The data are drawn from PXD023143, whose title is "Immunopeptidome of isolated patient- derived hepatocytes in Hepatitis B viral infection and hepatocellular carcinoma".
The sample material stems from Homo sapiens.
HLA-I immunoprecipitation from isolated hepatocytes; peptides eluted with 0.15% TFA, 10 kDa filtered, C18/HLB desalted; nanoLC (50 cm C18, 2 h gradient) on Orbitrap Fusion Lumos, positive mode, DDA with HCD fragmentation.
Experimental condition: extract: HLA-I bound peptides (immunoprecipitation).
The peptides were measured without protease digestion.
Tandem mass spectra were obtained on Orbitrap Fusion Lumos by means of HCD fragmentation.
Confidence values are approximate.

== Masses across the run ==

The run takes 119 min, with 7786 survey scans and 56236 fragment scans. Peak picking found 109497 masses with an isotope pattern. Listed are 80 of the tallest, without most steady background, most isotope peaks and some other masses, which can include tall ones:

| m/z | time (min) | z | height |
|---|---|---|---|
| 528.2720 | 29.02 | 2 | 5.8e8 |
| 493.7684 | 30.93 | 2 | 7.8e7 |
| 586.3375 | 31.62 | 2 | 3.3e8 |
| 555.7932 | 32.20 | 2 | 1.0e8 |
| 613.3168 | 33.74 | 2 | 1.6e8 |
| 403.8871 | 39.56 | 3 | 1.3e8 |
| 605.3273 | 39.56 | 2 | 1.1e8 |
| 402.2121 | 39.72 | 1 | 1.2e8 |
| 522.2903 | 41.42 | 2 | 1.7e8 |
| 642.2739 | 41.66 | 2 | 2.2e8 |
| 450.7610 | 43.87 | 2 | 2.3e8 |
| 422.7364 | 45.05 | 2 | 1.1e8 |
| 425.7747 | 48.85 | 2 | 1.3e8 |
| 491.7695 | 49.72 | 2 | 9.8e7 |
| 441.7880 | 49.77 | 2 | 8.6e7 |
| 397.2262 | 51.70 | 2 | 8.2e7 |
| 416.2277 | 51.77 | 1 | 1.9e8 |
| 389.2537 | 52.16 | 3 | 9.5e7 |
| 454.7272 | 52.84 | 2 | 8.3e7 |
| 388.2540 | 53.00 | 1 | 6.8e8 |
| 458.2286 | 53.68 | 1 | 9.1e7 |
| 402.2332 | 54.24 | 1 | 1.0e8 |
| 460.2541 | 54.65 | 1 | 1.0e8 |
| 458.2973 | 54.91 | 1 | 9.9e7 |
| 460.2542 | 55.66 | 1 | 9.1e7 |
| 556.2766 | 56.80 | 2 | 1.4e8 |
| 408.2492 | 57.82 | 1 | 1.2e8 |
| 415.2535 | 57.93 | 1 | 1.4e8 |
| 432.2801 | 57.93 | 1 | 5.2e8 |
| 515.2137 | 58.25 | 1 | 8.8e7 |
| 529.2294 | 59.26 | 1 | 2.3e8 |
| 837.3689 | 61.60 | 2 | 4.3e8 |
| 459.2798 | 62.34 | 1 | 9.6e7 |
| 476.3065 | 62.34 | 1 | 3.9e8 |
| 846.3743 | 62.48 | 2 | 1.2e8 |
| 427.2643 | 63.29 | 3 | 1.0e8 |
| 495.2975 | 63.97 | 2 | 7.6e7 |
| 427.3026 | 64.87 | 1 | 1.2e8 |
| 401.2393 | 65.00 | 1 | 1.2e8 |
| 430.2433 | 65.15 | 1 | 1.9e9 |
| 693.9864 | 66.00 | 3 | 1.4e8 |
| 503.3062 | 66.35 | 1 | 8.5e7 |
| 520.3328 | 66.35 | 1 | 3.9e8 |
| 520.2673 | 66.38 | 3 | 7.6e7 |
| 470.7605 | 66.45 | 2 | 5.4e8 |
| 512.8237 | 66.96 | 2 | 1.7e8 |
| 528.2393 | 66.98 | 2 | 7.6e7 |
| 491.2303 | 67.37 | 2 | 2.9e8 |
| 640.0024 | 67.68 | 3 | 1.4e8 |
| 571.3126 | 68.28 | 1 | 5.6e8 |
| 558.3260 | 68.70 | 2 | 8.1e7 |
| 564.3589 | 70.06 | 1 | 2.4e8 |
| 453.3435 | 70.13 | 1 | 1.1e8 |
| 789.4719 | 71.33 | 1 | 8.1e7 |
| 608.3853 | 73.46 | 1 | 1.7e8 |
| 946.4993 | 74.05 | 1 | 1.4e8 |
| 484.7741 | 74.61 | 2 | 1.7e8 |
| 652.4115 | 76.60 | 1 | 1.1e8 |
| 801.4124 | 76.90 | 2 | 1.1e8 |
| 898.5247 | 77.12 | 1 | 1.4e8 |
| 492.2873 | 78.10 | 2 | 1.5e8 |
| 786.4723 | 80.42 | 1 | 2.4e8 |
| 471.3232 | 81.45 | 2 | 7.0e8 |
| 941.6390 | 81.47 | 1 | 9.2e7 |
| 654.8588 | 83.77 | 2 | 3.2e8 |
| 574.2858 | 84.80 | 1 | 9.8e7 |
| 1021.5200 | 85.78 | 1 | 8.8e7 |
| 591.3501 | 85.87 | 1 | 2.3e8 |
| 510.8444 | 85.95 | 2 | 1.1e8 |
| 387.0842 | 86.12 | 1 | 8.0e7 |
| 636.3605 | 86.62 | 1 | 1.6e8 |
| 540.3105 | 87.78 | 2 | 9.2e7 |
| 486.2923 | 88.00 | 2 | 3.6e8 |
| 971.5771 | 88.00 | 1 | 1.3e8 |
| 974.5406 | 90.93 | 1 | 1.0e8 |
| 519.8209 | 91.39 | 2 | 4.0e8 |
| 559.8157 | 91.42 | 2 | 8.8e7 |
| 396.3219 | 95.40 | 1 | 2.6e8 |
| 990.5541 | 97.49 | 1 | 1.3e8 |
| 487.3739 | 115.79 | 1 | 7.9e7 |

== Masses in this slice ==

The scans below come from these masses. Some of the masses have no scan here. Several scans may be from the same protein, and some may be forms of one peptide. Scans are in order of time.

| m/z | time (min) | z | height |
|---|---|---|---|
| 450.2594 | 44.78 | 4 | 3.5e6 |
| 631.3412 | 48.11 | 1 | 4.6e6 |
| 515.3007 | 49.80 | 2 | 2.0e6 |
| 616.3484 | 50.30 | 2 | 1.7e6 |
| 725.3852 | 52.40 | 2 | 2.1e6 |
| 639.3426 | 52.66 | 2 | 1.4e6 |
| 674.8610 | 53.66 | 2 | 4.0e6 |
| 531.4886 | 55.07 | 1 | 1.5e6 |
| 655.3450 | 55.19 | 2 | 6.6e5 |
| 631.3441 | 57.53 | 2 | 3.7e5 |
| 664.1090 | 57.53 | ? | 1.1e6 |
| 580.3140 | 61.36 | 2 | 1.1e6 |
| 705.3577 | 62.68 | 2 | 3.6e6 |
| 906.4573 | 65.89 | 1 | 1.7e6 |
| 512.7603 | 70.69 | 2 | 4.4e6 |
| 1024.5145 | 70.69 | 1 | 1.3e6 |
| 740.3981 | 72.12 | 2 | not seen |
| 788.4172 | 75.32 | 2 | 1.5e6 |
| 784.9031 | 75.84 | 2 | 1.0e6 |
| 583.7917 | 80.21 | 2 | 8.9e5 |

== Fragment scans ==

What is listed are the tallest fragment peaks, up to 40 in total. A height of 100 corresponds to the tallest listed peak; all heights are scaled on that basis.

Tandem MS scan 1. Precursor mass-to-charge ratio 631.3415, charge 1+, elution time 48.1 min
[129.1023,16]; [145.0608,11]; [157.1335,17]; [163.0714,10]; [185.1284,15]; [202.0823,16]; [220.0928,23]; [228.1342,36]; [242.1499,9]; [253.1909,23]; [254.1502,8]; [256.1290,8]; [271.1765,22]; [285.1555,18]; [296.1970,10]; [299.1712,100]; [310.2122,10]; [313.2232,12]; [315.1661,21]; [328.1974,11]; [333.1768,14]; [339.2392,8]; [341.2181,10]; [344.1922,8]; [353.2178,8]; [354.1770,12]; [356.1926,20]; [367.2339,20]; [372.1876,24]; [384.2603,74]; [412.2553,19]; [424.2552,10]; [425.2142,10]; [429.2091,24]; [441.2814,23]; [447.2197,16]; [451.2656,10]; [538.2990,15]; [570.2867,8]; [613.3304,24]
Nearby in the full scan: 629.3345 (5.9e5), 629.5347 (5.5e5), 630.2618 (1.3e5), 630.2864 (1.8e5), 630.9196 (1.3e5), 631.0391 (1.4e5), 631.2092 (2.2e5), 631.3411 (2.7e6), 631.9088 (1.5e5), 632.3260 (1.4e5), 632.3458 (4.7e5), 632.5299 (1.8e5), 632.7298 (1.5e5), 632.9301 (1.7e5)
What it could be: {"ALGGLGSG": "95%"}
Labelled peaks: 163.0714 y2; 220.0928 y3; 333.1768 y4; 447.2197 y6; 185.1284 b2; 242.1499 b3; 299.1712 b4; 412.2553 b5; 145.0608 y2-H2O; 202.0823 y3-H2O; 315.1661 y4-H2O; 372.1876 y5-H2O; 429.2091 y6-H2O; 451.2656 b6-H2O; 538.2990 b7-H2O; 157.1335 a2; 271.1765 a4; 384.2603 a5; 613.3304 precursor-H2O; 228.1342 internal LGG; 285.1555 internal GGLG; 341.2181 internal LGGL

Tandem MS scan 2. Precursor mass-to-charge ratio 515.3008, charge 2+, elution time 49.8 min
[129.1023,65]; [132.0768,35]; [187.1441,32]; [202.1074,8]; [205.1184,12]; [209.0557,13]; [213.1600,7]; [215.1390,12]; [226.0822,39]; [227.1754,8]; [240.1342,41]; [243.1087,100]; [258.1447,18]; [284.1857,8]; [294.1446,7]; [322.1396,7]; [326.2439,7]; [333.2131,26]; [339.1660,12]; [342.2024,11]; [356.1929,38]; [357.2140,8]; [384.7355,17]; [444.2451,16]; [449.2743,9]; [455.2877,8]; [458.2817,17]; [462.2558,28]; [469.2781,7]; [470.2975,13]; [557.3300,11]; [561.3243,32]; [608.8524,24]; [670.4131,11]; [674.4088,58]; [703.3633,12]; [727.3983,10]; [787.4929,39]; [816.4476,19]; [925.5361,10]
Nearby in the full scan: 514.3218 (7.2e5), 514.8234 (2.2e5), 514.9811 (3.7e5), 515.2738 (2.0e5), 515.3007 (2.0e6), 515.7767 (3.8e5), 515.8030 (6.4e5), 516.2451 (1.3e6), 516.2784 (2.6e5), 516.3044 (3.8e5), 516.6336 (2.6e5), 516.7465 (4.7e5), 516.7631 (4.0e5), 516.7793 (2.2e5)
What it could be: {"NQILVEKSV": "99%"}
Labelled peaks: 205.1184 y2; 333.2131 y3; 462.2558 y4; 561.3243 y5; 674.4088 y6; 787.4929 y7; 458.2817 y8²⁺; 243.1087 b2; 356.1929 b3; 469.2781 b4; 444.2451 y4-H2O; 449.2743 y8-H2O²⁺; 226.0822 b2-NH3; 339.1660 b3-NH3; 213.1600 internal LV; 227.1754 internal IL; 240.1342 internal EK-H2O; 258.1447 internal EK; 326.2439 internal ILV; 342.2024 internal LVE; 357.2140 internal VEK; 455.2877 internal ILVE; 470.2975 internal LVEK

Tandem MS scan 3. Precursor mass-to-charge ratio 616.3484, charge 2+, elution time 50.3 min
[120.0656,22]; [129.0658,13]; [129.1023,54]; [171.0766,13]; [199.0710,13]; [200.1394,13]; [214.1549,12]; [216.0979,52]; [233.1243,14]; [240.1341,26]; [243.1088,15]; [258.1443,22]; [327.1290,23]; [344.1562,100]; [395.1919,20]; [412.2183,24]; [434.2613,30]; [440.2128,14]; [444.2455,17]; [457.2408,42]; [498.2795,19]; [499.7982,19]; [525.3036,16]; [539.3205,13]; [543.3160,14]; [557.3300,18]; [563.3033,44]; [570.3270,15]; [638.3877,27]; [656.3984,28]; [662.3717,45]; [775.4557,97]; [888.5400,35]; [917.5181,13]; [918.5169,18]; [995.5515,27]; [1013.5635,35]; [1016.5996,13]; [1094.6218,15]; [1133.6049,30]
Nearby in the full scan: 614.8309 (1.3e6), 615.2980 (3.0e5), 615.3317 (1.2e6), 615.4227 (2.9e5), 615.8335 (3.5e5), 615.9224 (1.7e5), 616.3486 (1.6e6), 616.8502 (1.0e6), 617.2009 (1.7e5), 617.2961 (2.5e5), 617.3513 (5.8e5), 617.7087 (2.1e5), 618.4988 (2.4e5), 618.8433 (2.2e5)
What it could be: {"TNQILVEKSVT": "99%"}
Labelled peaks: 120.0656 y1; 434.2613 y4; 563.3033 y5; 662.3717 y6; 775.4557 y7; 888.5400 y8; 1016.5996 y9; 216.0979 b2; 344.1562 b3; 457.2408 b4; 570.3270 b5; 1013.5635 b9; 499.7982 y9-H2O²⁺; 199.0710 b2-NH3; 327.1290 b3-NH3; 440.2128 b4-NH3; 995.5515 b9-H2O; 498.2795 b9-H2O²⁺; 1094.6218 b10-H2O; 240.1341 internal EK-H2O; 243.1088 internal NQ; 258.1443 internal EK; 444.2455 internal VEKS

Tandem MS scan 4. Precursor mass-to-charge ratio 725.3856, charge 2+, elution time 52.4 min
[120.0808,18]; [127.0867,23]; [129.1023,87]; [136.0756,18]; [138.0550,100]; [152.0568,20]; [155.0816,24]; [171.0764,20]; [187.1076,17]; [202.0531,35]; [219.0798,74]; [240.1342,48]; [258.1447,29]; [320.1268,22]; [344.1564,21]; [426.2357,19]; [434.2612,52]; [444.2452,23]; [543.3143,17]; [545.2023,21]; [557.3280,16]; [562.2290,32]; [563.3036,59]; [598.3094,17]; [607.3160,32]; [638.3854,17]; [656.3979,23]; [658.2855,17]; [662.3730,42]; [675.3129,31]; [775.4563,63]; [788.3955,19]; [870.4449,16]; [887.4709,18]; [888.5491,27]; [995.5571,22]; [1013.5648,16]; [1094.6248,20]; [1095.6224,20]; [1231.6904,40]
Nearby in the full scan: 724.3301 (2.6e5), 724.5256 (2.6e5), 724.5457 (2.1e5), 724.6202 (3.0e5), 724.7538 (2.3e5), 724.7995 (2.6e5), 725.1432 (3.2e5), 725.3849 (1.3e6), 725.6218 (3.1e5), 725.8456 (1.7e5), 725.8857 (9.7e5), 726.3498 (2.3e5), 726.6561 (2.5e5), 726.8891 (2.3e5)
Relative to scan 3, this peptide measures about 218.07 Da heavier. Recurring here: that scan's y4, y5, y6 and y7. Shifted by that mass: that scan's b3 to 562.2290 (b5 here), b4 to 675.3129 (b6 here), b5 to 788.3955 (b7 here).
What it could be: {"AM[+15.9949]TNQILVEKSVT": "99%"}
Labelled peaks: 434.2612 y4; 563.3036 y5; 662.3730 y6; 775.4563 y7; 1231.6904 y11; 219.0798 b2; 320.1268 b3; 562.2290 b5; 675.3129 b6; 788.3955 b7; 887.4709 b8; 155.0816 b2-CH4SO; 545.2023 b5-NH3; 658.2855 b6-NH3; 870.4449 b8-NH3; 607.3160 b11-H2O²⁺; 187.1076 internal SV; 240.1342 internal EK-H2O; 258.1447 internal EK; 344.1564 internal TNQ; 444.2452 internal VEKS

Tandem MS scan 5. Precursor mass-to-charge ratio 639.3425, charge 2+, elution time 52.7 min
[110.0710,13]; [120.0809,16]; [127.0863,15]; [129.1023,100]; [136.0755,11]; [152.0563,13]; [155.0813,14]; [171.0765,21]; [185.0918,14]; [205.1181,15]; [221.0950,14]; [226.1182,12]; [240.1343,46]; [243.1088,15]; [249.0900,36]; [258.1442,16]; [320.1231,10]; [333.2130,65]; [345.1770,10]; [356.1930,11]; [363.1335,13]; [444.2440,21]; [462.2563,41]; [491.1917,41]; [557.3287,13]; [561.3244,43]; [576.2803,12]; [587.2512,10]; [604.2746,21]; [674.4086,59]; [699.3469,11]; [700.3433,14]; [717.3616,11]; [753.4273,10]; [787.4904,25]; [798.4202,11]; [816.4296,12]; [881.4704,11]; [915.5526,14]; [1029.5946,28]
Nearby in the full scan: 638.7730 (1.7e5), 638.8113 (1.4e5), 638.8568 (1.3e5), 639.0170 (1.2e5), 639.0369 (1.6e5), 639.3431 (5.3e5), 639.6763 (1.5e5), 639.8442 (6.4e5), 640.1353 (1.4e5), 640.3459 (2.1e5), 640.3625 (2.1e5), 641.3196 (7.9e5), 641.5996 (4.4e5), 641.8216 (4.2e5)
Against scan 2, this peptide measures about 248.08 Da heavier. Shared peaks include that scan's y2, y3, y4, y5, y6 and y7. Moved by the same mass: scan 2's b2 to 491.1917 (b4 here), b3 to 604.2746 (b5 here), b4 to 717.3616 (b6 here).
What it could be: {"M[+15.9949]TNQILVEKSV": "99%"}
Labelled peaks: 205.1181 y2; 333.2130 y3; 462.2563 y4; 561.3244 y5; 674.4086 y6; 787.4904 y7; 915.5526 y8; 1029.5946 y9; 249.0900 b2; 363.1335 b3; 491.1917 b4; 604.2746 b5; 717.3616 b6; 816.4296 b7; 444.2440 y4-H2O; 185.0918 b2-CH4SO; 587.2512 b5-NH3; 699.3469 b6-H2O; 798.4202 b7-H2O; 881.4704 b8-CH4SO; 221.0950 a2; 576.2803 a5; 240.1343 internal EK-H2O; 243.1088 internal NQ; 258.1442 internal EK; 345.1770 internal EKS; 356.1930 internal NQI

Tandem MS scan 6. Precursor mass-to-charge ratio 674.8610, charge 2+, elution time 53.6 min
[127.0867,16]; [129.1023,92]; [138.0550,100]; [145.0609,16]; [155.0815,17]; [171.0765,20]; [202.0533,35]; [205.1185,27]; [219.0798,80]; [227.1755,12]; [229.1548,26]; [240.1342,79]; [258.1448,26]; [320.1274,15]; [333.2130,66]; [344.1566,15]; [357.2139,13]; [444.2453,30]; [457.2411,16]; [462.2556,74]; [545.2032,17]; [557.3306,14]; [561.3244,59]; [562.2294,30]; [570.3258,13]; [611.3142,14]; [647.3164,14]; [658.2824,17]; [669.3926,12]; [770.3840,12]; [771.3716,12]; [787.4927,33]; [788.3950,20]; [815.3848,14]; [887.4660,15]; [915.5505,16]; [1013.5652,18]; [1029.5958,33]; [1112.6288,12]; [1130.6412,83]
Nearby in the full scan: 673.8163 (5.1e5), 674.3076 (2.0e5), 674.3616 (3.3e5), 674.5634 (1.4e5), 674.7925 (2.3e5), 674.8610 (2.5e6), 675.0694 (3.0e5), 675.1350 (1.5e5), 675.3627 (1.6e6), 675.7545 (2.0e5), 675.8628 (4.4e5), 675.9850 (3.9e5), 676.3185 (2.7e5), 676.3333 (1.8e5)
Relative to scan 5, this peptide measures about 71.04 Da heavier. Recurring here: scan 5's y2, y3, y4, y5, y7, y8 and y9. Moved by the same mass: scan 5's b2 to 320.1274 (b3 here), b4 to 562.2294 (b5 here), b6 to 788.3950 (b7 here), b7 to 887.4660 (b8 here).
What it could be: {"AM[+15.9949]TNQILVEKSV": "99%"}
Labelled peaks: 205.1185 y2; 333.2130 y3; 462.2556 y4; 561.3244 y5; 787.4927 y7; 915.5505 y8; 1029.5958 y9; 1130.6412 y10; 219.0798 b2; 320.1274 b3; 562.2294 b5; 788.3950 b7; 887.4660 b8; 444.2453 y4-H2O; 1112.6288 y10-H2O; 155.0815 b2-CH4SO; 545.2032 b5-NH3; 611.3142 b6-CH4SO; 658.2824 b6-NH3; 770.3840 b7-H2O; 771.3716 b7-NH3; 227.1755 internal IL; 240.1342 internal EK-H2O; 258.1448 internal EK; 344.1566 internal TNQ; 357.2139 internal VEK; 457.2411 internal TNQI

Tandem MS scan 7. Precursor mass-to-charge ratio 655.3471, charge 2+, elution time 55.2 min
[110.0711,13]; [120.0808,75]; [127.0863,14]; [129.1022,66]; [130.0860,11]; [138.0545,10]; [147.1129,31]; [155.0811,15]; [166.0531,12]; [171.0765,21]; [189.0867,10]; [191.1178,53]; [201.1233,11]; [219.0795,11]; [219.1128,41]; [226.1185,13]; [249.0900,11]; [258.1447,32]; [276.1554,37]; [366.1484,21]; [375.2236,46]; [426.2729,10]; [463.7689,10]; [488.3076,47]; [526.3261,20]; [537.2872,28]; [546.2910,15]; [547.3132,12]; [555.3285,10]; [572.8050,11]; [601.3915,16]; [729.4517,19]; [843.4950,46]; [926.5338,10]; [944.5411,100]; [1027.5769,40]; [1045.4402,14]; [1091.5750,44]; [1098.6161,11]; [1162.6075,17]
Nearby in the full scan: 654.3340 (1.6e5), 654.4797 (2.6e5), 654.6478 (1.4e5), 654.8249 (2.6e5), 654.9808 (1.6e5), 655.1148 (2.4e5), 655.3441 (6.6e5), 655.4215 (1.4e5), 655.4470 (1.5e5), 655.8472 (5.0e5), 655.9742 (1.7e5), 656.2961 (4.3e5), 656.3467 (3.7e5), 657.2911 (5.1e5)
What it could be: {"FAM[+15.9949]TNQILVEK": "99%"}
Labelled peaks: 147.1129 y1; 276.1554 y2; 375.2236 y3; 488.3076 y4; 601.3915 y5; 729.4517 y6; 843.4950 y7; 944.5411 y8; 1091.5750 y9; 546.2910 y9²⁺; 1162.6075 y10; 219.1128 b2; 366.1484 b3; 129.1022 y1-H2O; 130.0860 y1-NH3; 258.1447 y2-H2O; 926.5338 y8-H2O; 463.7689 y8-H2O²⁺; 1027.5769 y9-CH4SO; 537.2872 y9-H2O²⁺; 1098.6161 y10-CH4SO; 572.8050 y10-H2O²⁺; 191.1178 a2; 219.0795 internal AM[+15.9949]; 249.0900 internal M[+15.9949]T; 120.0808 Imm-F

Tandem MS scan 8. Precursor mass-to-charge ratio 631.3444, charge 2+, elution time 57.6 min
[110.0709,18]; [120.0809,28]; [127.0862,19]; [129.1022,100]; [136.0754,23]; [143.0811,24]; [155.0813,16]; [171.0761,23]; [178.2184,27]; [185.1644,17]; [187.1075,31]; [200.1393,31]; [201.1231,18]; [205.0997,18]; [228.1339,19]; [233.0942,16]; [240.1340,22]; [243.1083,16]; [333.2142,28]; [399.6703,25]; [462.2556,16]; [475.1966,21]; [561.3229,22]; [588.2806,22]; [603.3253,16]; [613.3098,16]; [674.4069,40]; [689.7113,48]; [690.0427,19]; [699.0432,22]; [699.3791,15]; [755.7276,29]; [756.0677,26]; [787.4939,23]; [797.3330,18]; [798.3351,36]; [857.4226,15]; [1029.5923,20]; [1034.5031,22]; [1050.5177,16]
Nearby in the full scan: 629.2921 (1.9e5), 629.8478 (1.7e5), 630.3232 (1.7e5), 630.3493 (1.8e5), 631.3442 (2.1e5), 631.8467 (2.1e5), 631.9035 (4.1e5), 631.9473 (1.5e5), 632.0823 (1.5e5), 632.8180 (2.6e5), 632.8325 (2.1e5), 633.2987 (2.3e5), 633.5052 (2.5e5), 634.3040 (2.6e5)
Compared with scan 5, this peptide measures about 16.00 Da lighter. The peaks in common include scan 5's y3, y4, y5, y6, y7 and y9. Moved by the same mass: that scan's b2 to 233.0942, b4 to 475.1966, b5 to 588.2806.
What it could be: {"MTNQILVEKSV": "99%"}
Labelled peaks: 333.2142 y3; 462.2556 y4; 561.3229 y5; 674.4069 y6; 787.4939 y7; 1029.5923 y9; 233.0942 b2; 475.1966 b4; 588.2806 b5; 187.1075 y2-H2O; 205.0997 a2

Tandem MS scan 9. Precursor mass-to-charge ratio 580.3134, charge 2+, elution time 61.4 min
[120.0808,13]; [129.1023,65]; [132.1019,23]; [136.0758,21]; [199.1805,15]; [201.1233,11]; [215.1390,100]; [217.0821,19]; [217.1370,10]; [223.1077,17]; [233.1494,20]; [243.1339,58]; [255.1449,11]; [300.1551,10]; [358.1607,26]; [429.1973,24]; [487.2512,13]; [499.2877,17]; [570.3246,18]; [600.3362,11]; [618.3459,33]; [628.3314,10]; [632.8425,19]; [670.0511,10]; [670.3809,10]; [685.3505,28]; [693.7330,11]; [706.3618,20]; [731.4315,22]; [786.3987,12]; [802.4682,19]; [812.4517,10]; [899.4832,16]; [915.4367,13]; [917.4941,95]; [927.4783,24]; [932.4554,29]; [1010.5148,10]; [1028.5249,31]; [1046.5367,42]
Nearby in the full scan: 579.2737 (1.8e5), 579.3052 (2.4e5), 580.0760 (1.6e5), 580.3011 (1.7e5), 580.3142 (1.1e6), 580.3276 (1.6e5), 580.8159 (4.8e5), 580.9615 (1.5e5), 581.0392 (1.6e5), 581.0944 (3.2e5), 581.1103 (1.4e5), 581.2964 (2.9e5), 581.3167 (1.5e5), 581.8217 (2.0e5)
What it could be: {"IEDALKAADTI": "99%"}
Labelled peaks: 132.1019 y1; 233.1494 y2; 618.3459 y6; 731.4315 y7; 802.4682 y8; 917.4941 y9; 1046.5367 y10; 243.1339 b2; 358.1607 b3; 429.1973 b4; 670.3809 b6; 812.4517 b8; 927.4783 b9; 1028.5249 b10; 600.3362 y6-H2O; 899.4832 y9-H2O; 1010.5148 b10-H2O; 215.1390 a2; 217.0821 internal DT; 300.1551 internal DAL

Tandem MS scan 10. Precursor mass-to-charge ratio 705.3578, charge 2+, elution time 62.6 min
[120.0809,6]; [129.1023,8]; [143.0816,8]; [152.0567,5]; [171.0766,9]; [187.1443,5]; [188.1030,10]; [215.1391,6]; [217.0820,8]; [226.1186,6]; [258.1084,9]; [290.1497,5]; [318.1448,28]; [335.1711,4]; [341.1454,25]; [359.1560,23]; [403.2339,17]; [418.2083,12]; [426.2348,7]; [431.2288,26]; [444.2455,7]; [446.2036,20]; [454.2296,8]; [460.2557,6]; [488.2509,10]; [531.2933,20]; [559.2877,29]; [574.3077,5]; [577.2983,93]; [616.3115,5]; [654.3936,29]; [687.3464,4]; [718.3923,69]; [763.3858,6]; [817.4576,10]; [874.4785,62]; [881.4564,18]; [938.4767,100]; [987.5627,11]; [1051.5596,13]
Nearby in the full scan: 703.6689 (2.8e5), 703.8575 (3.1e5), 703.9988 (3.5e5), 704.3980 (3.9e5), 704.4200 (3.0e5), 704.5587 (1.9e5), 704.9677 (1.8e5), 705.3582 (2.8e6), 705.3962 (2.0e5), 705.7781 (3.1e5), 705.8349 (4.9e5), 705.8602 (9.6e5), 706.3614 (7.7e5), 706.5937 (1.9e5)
What it could be: {"AADTIGYPVM[+15.9949]IRS": "99%"}
Labelled peaks: 718.3923 y6; 881.4564 y7; 938.4767 y8; 1051.5596 y9; 143.0816 b2; 258.1084 b3; 359.1560 b4; 654.3936 y6-CH4SO; 817.4576 y7-CH4SO; 874.4785 y8-CH4SO; 987.5627 y9-CH4SO; 341.1454 b4-H2O; 454.2296 b5-H2O; 318.1448 internal GYP; 431.2288 internal IGYP

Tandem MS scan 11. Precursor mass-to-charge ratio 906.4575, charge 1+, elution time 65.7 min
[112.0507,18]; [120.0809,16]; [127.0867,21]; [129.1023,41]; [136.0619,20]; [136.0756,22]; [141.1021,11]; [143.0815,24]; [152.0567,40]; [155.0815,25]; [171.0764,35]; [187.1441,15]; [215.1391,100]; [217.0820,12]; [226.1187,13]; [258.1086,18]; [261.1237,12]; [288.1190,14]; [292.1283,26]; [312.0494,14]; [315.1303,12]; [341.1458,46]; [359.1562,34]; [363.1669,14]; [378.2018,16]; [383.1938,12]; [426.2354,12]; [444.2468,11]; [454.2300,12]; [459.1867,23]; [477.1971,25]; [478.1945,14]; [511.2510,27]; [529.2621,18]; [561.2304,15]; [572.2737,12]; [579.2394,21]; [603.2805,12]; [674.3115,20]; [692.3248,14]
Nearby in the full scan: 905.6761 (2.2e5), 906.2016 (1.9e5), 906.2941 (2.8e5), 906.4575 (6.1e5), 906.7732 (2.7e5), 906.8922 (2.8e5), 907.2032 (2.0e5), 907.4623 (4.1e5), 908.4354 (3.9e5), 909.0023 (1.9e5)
Relative to scan 10, this peptide measures about 503.25 Da lighter. The peaks in common include scan 10's b2, b3 and b4. Moved by the same mass: scan 10's y6 to 215.1391 (y2 here), y7 to 378.2018 (y3 here).
What it could be: {"AADTIGYPV": "99%"}
Labelled peaks: 215.1391 y2; 378.2018 y3; 143.0815 b2; 258.1086 b3; 359.1562 b4; 529.2621 b6; 692.3248 b7; 341.1458 b4-H2O; 454.2300 b5-H2O; 511.2510 b6-H2O; 674.3115 b7-H2O; 217.0820 internal DT; 261.1237 internal YP; 288.1190 internal ADT; 136.0756 Imm-Y

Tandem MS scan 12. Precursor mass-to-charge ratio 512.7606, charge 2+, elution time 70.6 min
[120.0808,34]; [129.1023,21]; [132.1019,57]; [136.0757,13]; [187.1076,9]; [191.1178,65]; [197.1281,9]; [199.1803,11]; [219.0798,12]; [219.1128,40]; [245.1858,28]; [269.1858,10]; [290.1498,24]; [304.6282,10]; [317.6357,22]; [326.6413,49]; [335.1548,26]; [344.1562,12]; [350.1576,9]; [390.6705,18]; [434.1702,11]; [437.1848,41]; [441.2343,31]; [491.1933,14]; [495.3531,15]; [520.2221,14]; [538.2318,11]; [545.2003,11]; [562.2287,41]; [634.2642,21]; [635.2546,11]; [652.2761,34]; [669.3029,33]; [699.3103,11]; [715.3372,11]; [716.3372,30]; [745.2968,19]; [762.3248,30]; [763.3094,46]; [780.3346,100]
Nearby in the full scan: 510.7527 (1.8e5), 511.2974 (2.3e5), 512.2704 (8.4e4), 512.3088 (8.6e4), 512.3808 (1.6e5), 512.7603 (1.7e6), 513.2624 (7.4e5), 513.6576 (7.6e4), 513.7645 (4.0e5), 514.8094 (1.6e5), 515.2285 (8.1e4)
What it could be: {"AFAM[+15.9949]TNQIL": "99%"}
Labelled peaks: 132.1019 y1; 245.1858 y2; 219.1128 b2; 290.1498 b3; 437.1848 b4; 538.2318 b5; 652.2761 b6; 780.3346 b7; 520.2221 b5-H2O; 634.2642 b6-H2O; 635.2546 b6-NH3; 716.3372 b7-CH4SO; 762.3248 b7-H2O; 763.3094 b7-NH3; 191.1178 a2; 219.0798 internal AM[+15.9949]; 344.1562 internal TNQ; 434.1702 internal AM[+15.9949]TN; 491.1933 internal M[+15.9949]TNQ; 120.0808 Imm-F

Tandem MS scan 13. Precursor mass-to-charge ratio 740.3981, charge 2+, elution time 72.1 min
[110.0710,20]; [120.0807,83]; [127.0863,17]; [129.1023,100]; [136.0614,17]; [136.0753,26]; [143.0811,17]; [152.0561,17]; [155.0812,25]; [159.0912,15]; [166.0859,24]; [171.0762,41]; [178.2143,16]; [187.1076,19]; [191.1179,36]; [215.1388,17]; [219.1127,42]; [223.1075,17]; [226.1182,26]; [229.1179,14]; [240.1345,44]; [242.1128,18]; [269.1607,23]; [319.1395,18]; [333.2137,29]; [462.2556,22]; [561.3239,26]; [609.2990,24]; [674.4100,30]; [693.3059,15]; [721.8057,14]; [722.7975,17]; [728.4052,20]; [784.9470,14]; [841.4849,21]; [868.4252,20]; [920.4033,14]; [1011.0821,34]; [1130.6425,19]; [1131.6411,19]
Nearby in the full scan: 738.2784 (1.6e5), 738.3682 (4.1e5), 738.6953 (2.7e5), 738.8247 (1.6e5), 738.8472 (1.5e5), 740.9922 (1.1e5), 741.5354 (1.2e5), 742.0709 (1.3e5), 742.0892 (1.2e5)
Against scan 8, this peptide measures about 218.11 Da heavier. Recurring here: scan 8's y3, y4, y5 and y6. Shifted by that mass: that scan's b4 to 693.3059 (b6 here).
What it could be: {"FAMTNQILVEKSV": "99%"}
Labelled peaks: 333.2137 y3; 462.2556 y4; 561.3239 y5; 674.4100 y6; 1130.6425 y10; 219.1127 b2; 693.3059 b6; 187.1076 y2-H2O; 191.1179 a2; 120.0807 Imm-F; 1131.6411 y10 iso1

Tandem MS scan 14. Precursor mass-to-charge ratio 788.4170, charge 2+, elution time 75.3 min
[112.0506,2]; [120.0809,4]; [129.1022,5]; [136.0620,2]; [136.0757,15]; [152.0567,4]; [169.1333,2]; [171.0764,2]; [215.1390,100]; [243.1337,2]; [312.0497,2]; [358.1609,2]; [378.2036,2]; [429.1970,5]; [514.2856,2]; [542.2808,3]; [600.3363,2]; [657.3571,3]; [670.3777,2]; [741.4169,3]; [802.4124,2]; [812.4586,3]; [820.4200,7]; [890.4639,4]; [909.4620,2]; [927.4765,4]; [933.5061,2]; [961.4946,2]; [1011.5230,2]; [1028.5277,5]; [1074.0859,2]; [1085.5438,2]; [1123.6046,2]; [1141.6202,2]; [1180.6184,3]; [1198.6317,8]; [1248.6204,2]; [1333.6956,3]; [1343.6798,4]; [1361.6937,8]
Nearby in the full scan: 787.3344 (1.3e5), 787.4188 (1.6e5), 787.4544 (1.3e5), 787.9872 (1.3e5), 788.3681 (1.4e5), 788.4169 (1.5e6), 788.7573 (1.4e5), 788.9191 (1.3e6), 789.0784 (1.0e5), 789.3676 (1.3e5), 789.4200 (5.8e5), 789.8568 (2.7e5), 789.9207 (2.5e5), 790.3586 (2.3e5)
Compared with scan 9, this peptide measures about 416.21 Da heavier. The peaks in common include that scan's b2, b3, b4, b6, b8, b9 and b10. Moved by the same mass: that scan's y9 to 1333.6956 (y13 here).
What it could be: {"IEDALKAADTIGYPV": "99%"}
Labelled peaks: 215.1390 y2; 378.2036 y3; 1333.6956 y13; 243.1337 b2; 358.1609 b3; 429.1970 b4; 542.2808 b5; 670.3777 b6; 741.4169 b7; 812.4586 b8; 927.4765 b9; 1028.5277 b10; 1141.6202 b11; 1198.6317 b12; 1361.6937 b13; 909.4620 b9-H2O; 1123.6046 b11-H2O; 1180.6184 b12-H2O; 1343.6798 b13-H2O; 514.2856 a5; 136.0757 Imm-Y

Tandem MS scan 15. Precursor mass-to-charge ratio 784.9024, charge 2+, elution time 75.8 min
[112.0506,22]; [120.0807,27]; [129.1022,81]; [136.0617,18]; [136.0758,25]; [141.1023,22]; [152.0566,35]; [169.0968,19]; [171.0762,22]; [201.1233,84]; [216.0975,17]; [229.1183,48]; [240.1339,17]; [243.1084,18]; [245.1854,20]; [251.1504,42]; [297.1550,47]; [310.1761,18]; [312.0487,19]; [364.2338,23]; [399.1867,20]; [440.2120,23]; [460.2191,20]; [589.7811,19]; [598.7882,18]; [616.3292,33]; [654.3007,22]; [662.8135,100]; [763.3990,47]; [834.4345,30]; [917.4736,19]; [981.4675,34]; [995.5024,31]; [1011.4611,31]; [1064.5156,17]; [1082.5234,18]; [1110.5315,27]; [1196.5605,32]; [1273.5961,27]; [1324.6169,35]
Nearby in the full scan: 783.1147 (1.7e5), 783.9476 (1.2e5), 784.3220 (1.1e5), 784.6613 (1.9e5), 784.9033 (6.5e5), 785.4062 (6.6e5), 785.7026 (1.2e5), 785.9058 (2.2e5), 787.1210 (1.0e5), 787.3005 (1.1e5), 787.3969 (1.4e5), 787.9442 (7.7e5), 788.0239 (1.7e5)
Relative to scan 12, this peptide measures about 544.28 Da heavier. Recurring here: scan 12's y2. Moved by the same mass: that scan's b2 to 763.3990 (b7 here), b3 to 834.4345 (b8 here), b4 to 981.4675 (b9 here), b5 to 1082.5234 (b10 here), b6 to 1196.5605 (b11 here).
What it could be: {"DLSTKAFAM[+15.9949]TNQIL": "99%"}
Labelled peaks: 245.1854 y2; 229.1183 b2; 616.3292 b6; 763.3990 b7; 834.4345 b8; 981.4675 b9; 1082.5234 b10; 1196.5605 b11; 598.7882 b11²⁺; 1324.6169 b12; 662.8135 b12²⁺; 399.1867 b4-H2O; 917.4736 b9-CH4SO; 1064.5156 b10-H2O; 589.7811 b11-H2O²⁺; 654.3007 b12-NH3²⁺; 201.1233 a2; 216.0975 internal TN; 243.1084 internal NQ; 120.0807 Imm-F

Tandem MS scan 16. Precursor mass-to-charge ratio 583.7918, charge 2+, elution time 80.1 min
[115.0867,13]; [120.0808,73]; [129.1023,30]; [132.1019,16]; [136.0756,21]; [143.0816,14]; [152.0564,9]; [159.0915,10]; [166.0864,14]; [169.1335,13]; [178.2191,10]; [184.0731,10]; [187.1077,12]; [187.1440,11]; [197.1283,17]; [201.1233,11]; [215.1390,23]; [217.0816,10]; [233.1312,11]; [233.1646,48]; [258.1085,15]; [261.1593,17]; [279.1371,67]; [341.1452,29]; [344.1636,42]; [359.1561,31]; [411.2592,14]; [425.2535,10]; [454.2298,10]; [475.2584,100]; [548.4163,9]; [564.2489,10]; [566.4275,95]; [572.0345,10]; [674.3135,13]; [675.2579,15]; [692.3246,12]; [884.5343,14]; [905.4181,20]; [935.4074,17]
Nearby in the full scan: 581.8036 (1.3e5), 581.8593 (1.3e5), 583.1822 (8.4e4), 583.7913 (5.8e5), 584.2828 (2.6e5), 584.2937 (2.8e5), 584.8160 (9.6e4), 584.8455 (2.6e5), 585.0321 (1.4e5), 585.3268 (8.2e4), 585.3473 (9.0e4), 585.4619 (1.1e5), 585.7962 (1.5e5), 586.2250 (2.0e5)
Compared with scan 10, the neutral mass is about 243.13 Da lighter. Shared peaks include that scan's b2, b3 and b4. Moved by the same mass: scan 10's y6 to 475.2584 (y4 here).
What it could be: {"AADTIGYPVM[+15.9949]I": "99%"}
Labelled peaks: 132.1019 y1; 279.1371 y2; 475.2584 y4; 143.0816 b2; 258.1085 b3; 359.1561 b4; 692.3246 b7; 215.1390 y2-CH4SO; 411.2592 y4-CH4SO; 341.1452 b4-H2O; 454.2298 b5-H2O; 674.3135 b7-H2O; 115.0867 a2; 344.1636 internal PVM[+15.9949]; 136.0756 Imm-Y

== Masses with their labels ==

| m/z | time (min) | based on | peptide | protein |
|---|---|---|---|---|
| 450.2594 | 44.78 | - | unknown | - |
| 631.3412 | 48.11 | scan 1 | ALGGLGSG | CPS1 (or a close relative) |
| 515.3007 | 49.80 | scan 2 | NQILVEKSV | CPS1 |
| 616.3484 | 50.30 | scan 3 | TNQILVEKSVT | CPS1 |
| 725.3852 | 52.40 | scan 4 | AM[+15.9949]TNQILVEKSVT | CPS1 |
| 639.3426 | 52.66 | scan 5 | M[+15.9949]TNQILVEKSV | CPS1 |
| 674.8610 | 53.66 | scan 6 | AM[+15.9949]TNQILVEKSV | CPS1 |
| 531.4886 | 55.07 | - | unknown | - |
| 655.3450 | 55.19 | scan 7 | FAM[+15.9949]TNQILVEK | CPS1 |
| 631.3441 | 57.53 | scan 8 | MTNQILVEKSV | CPS1 |
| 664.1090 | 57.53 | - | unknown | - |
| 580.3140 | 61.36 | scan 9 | IEDALKAADTI | CPS1 |
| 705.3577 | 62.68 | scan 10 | AADTIGYPVM[+15.9949]IRS | CPS1 |
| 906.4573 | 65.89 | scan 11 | AADTIGYPV | CPS1 |
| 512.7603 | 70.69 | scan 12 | AFAM[+15.9949]TNQIL | CPS1 |
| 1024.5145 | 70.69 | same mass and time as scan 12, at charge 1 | AFAM[+15.9949]TNQIL | CPS1 |
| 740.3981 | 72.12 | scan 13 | FAMTNQILVEKSV | CPS1 |
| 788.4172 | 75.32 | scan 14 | IEDALKAADTIGYPV | CPS1 |
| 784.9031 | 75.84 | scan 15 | DLSTKAFAM[+15.9949]TNQIL | CPS1 |
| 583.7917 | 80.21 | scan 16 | AADTIGYPVM[+15.9949]I | CPS1 |

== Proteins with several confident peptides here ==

- Scans 1, 2, 3, 4, 5, 6, 7, 8, 9, 10, 11, 12, 13, 14, 15 and 16: 15 peptides of Carbamoyl-phosphate synthase [ammonia], mitochondrial (CPS1, P31327). These scans cover residues 570-588, 591-598 and 608-627 of its 1500 residues. 1 of the peptides could also come from a close relative.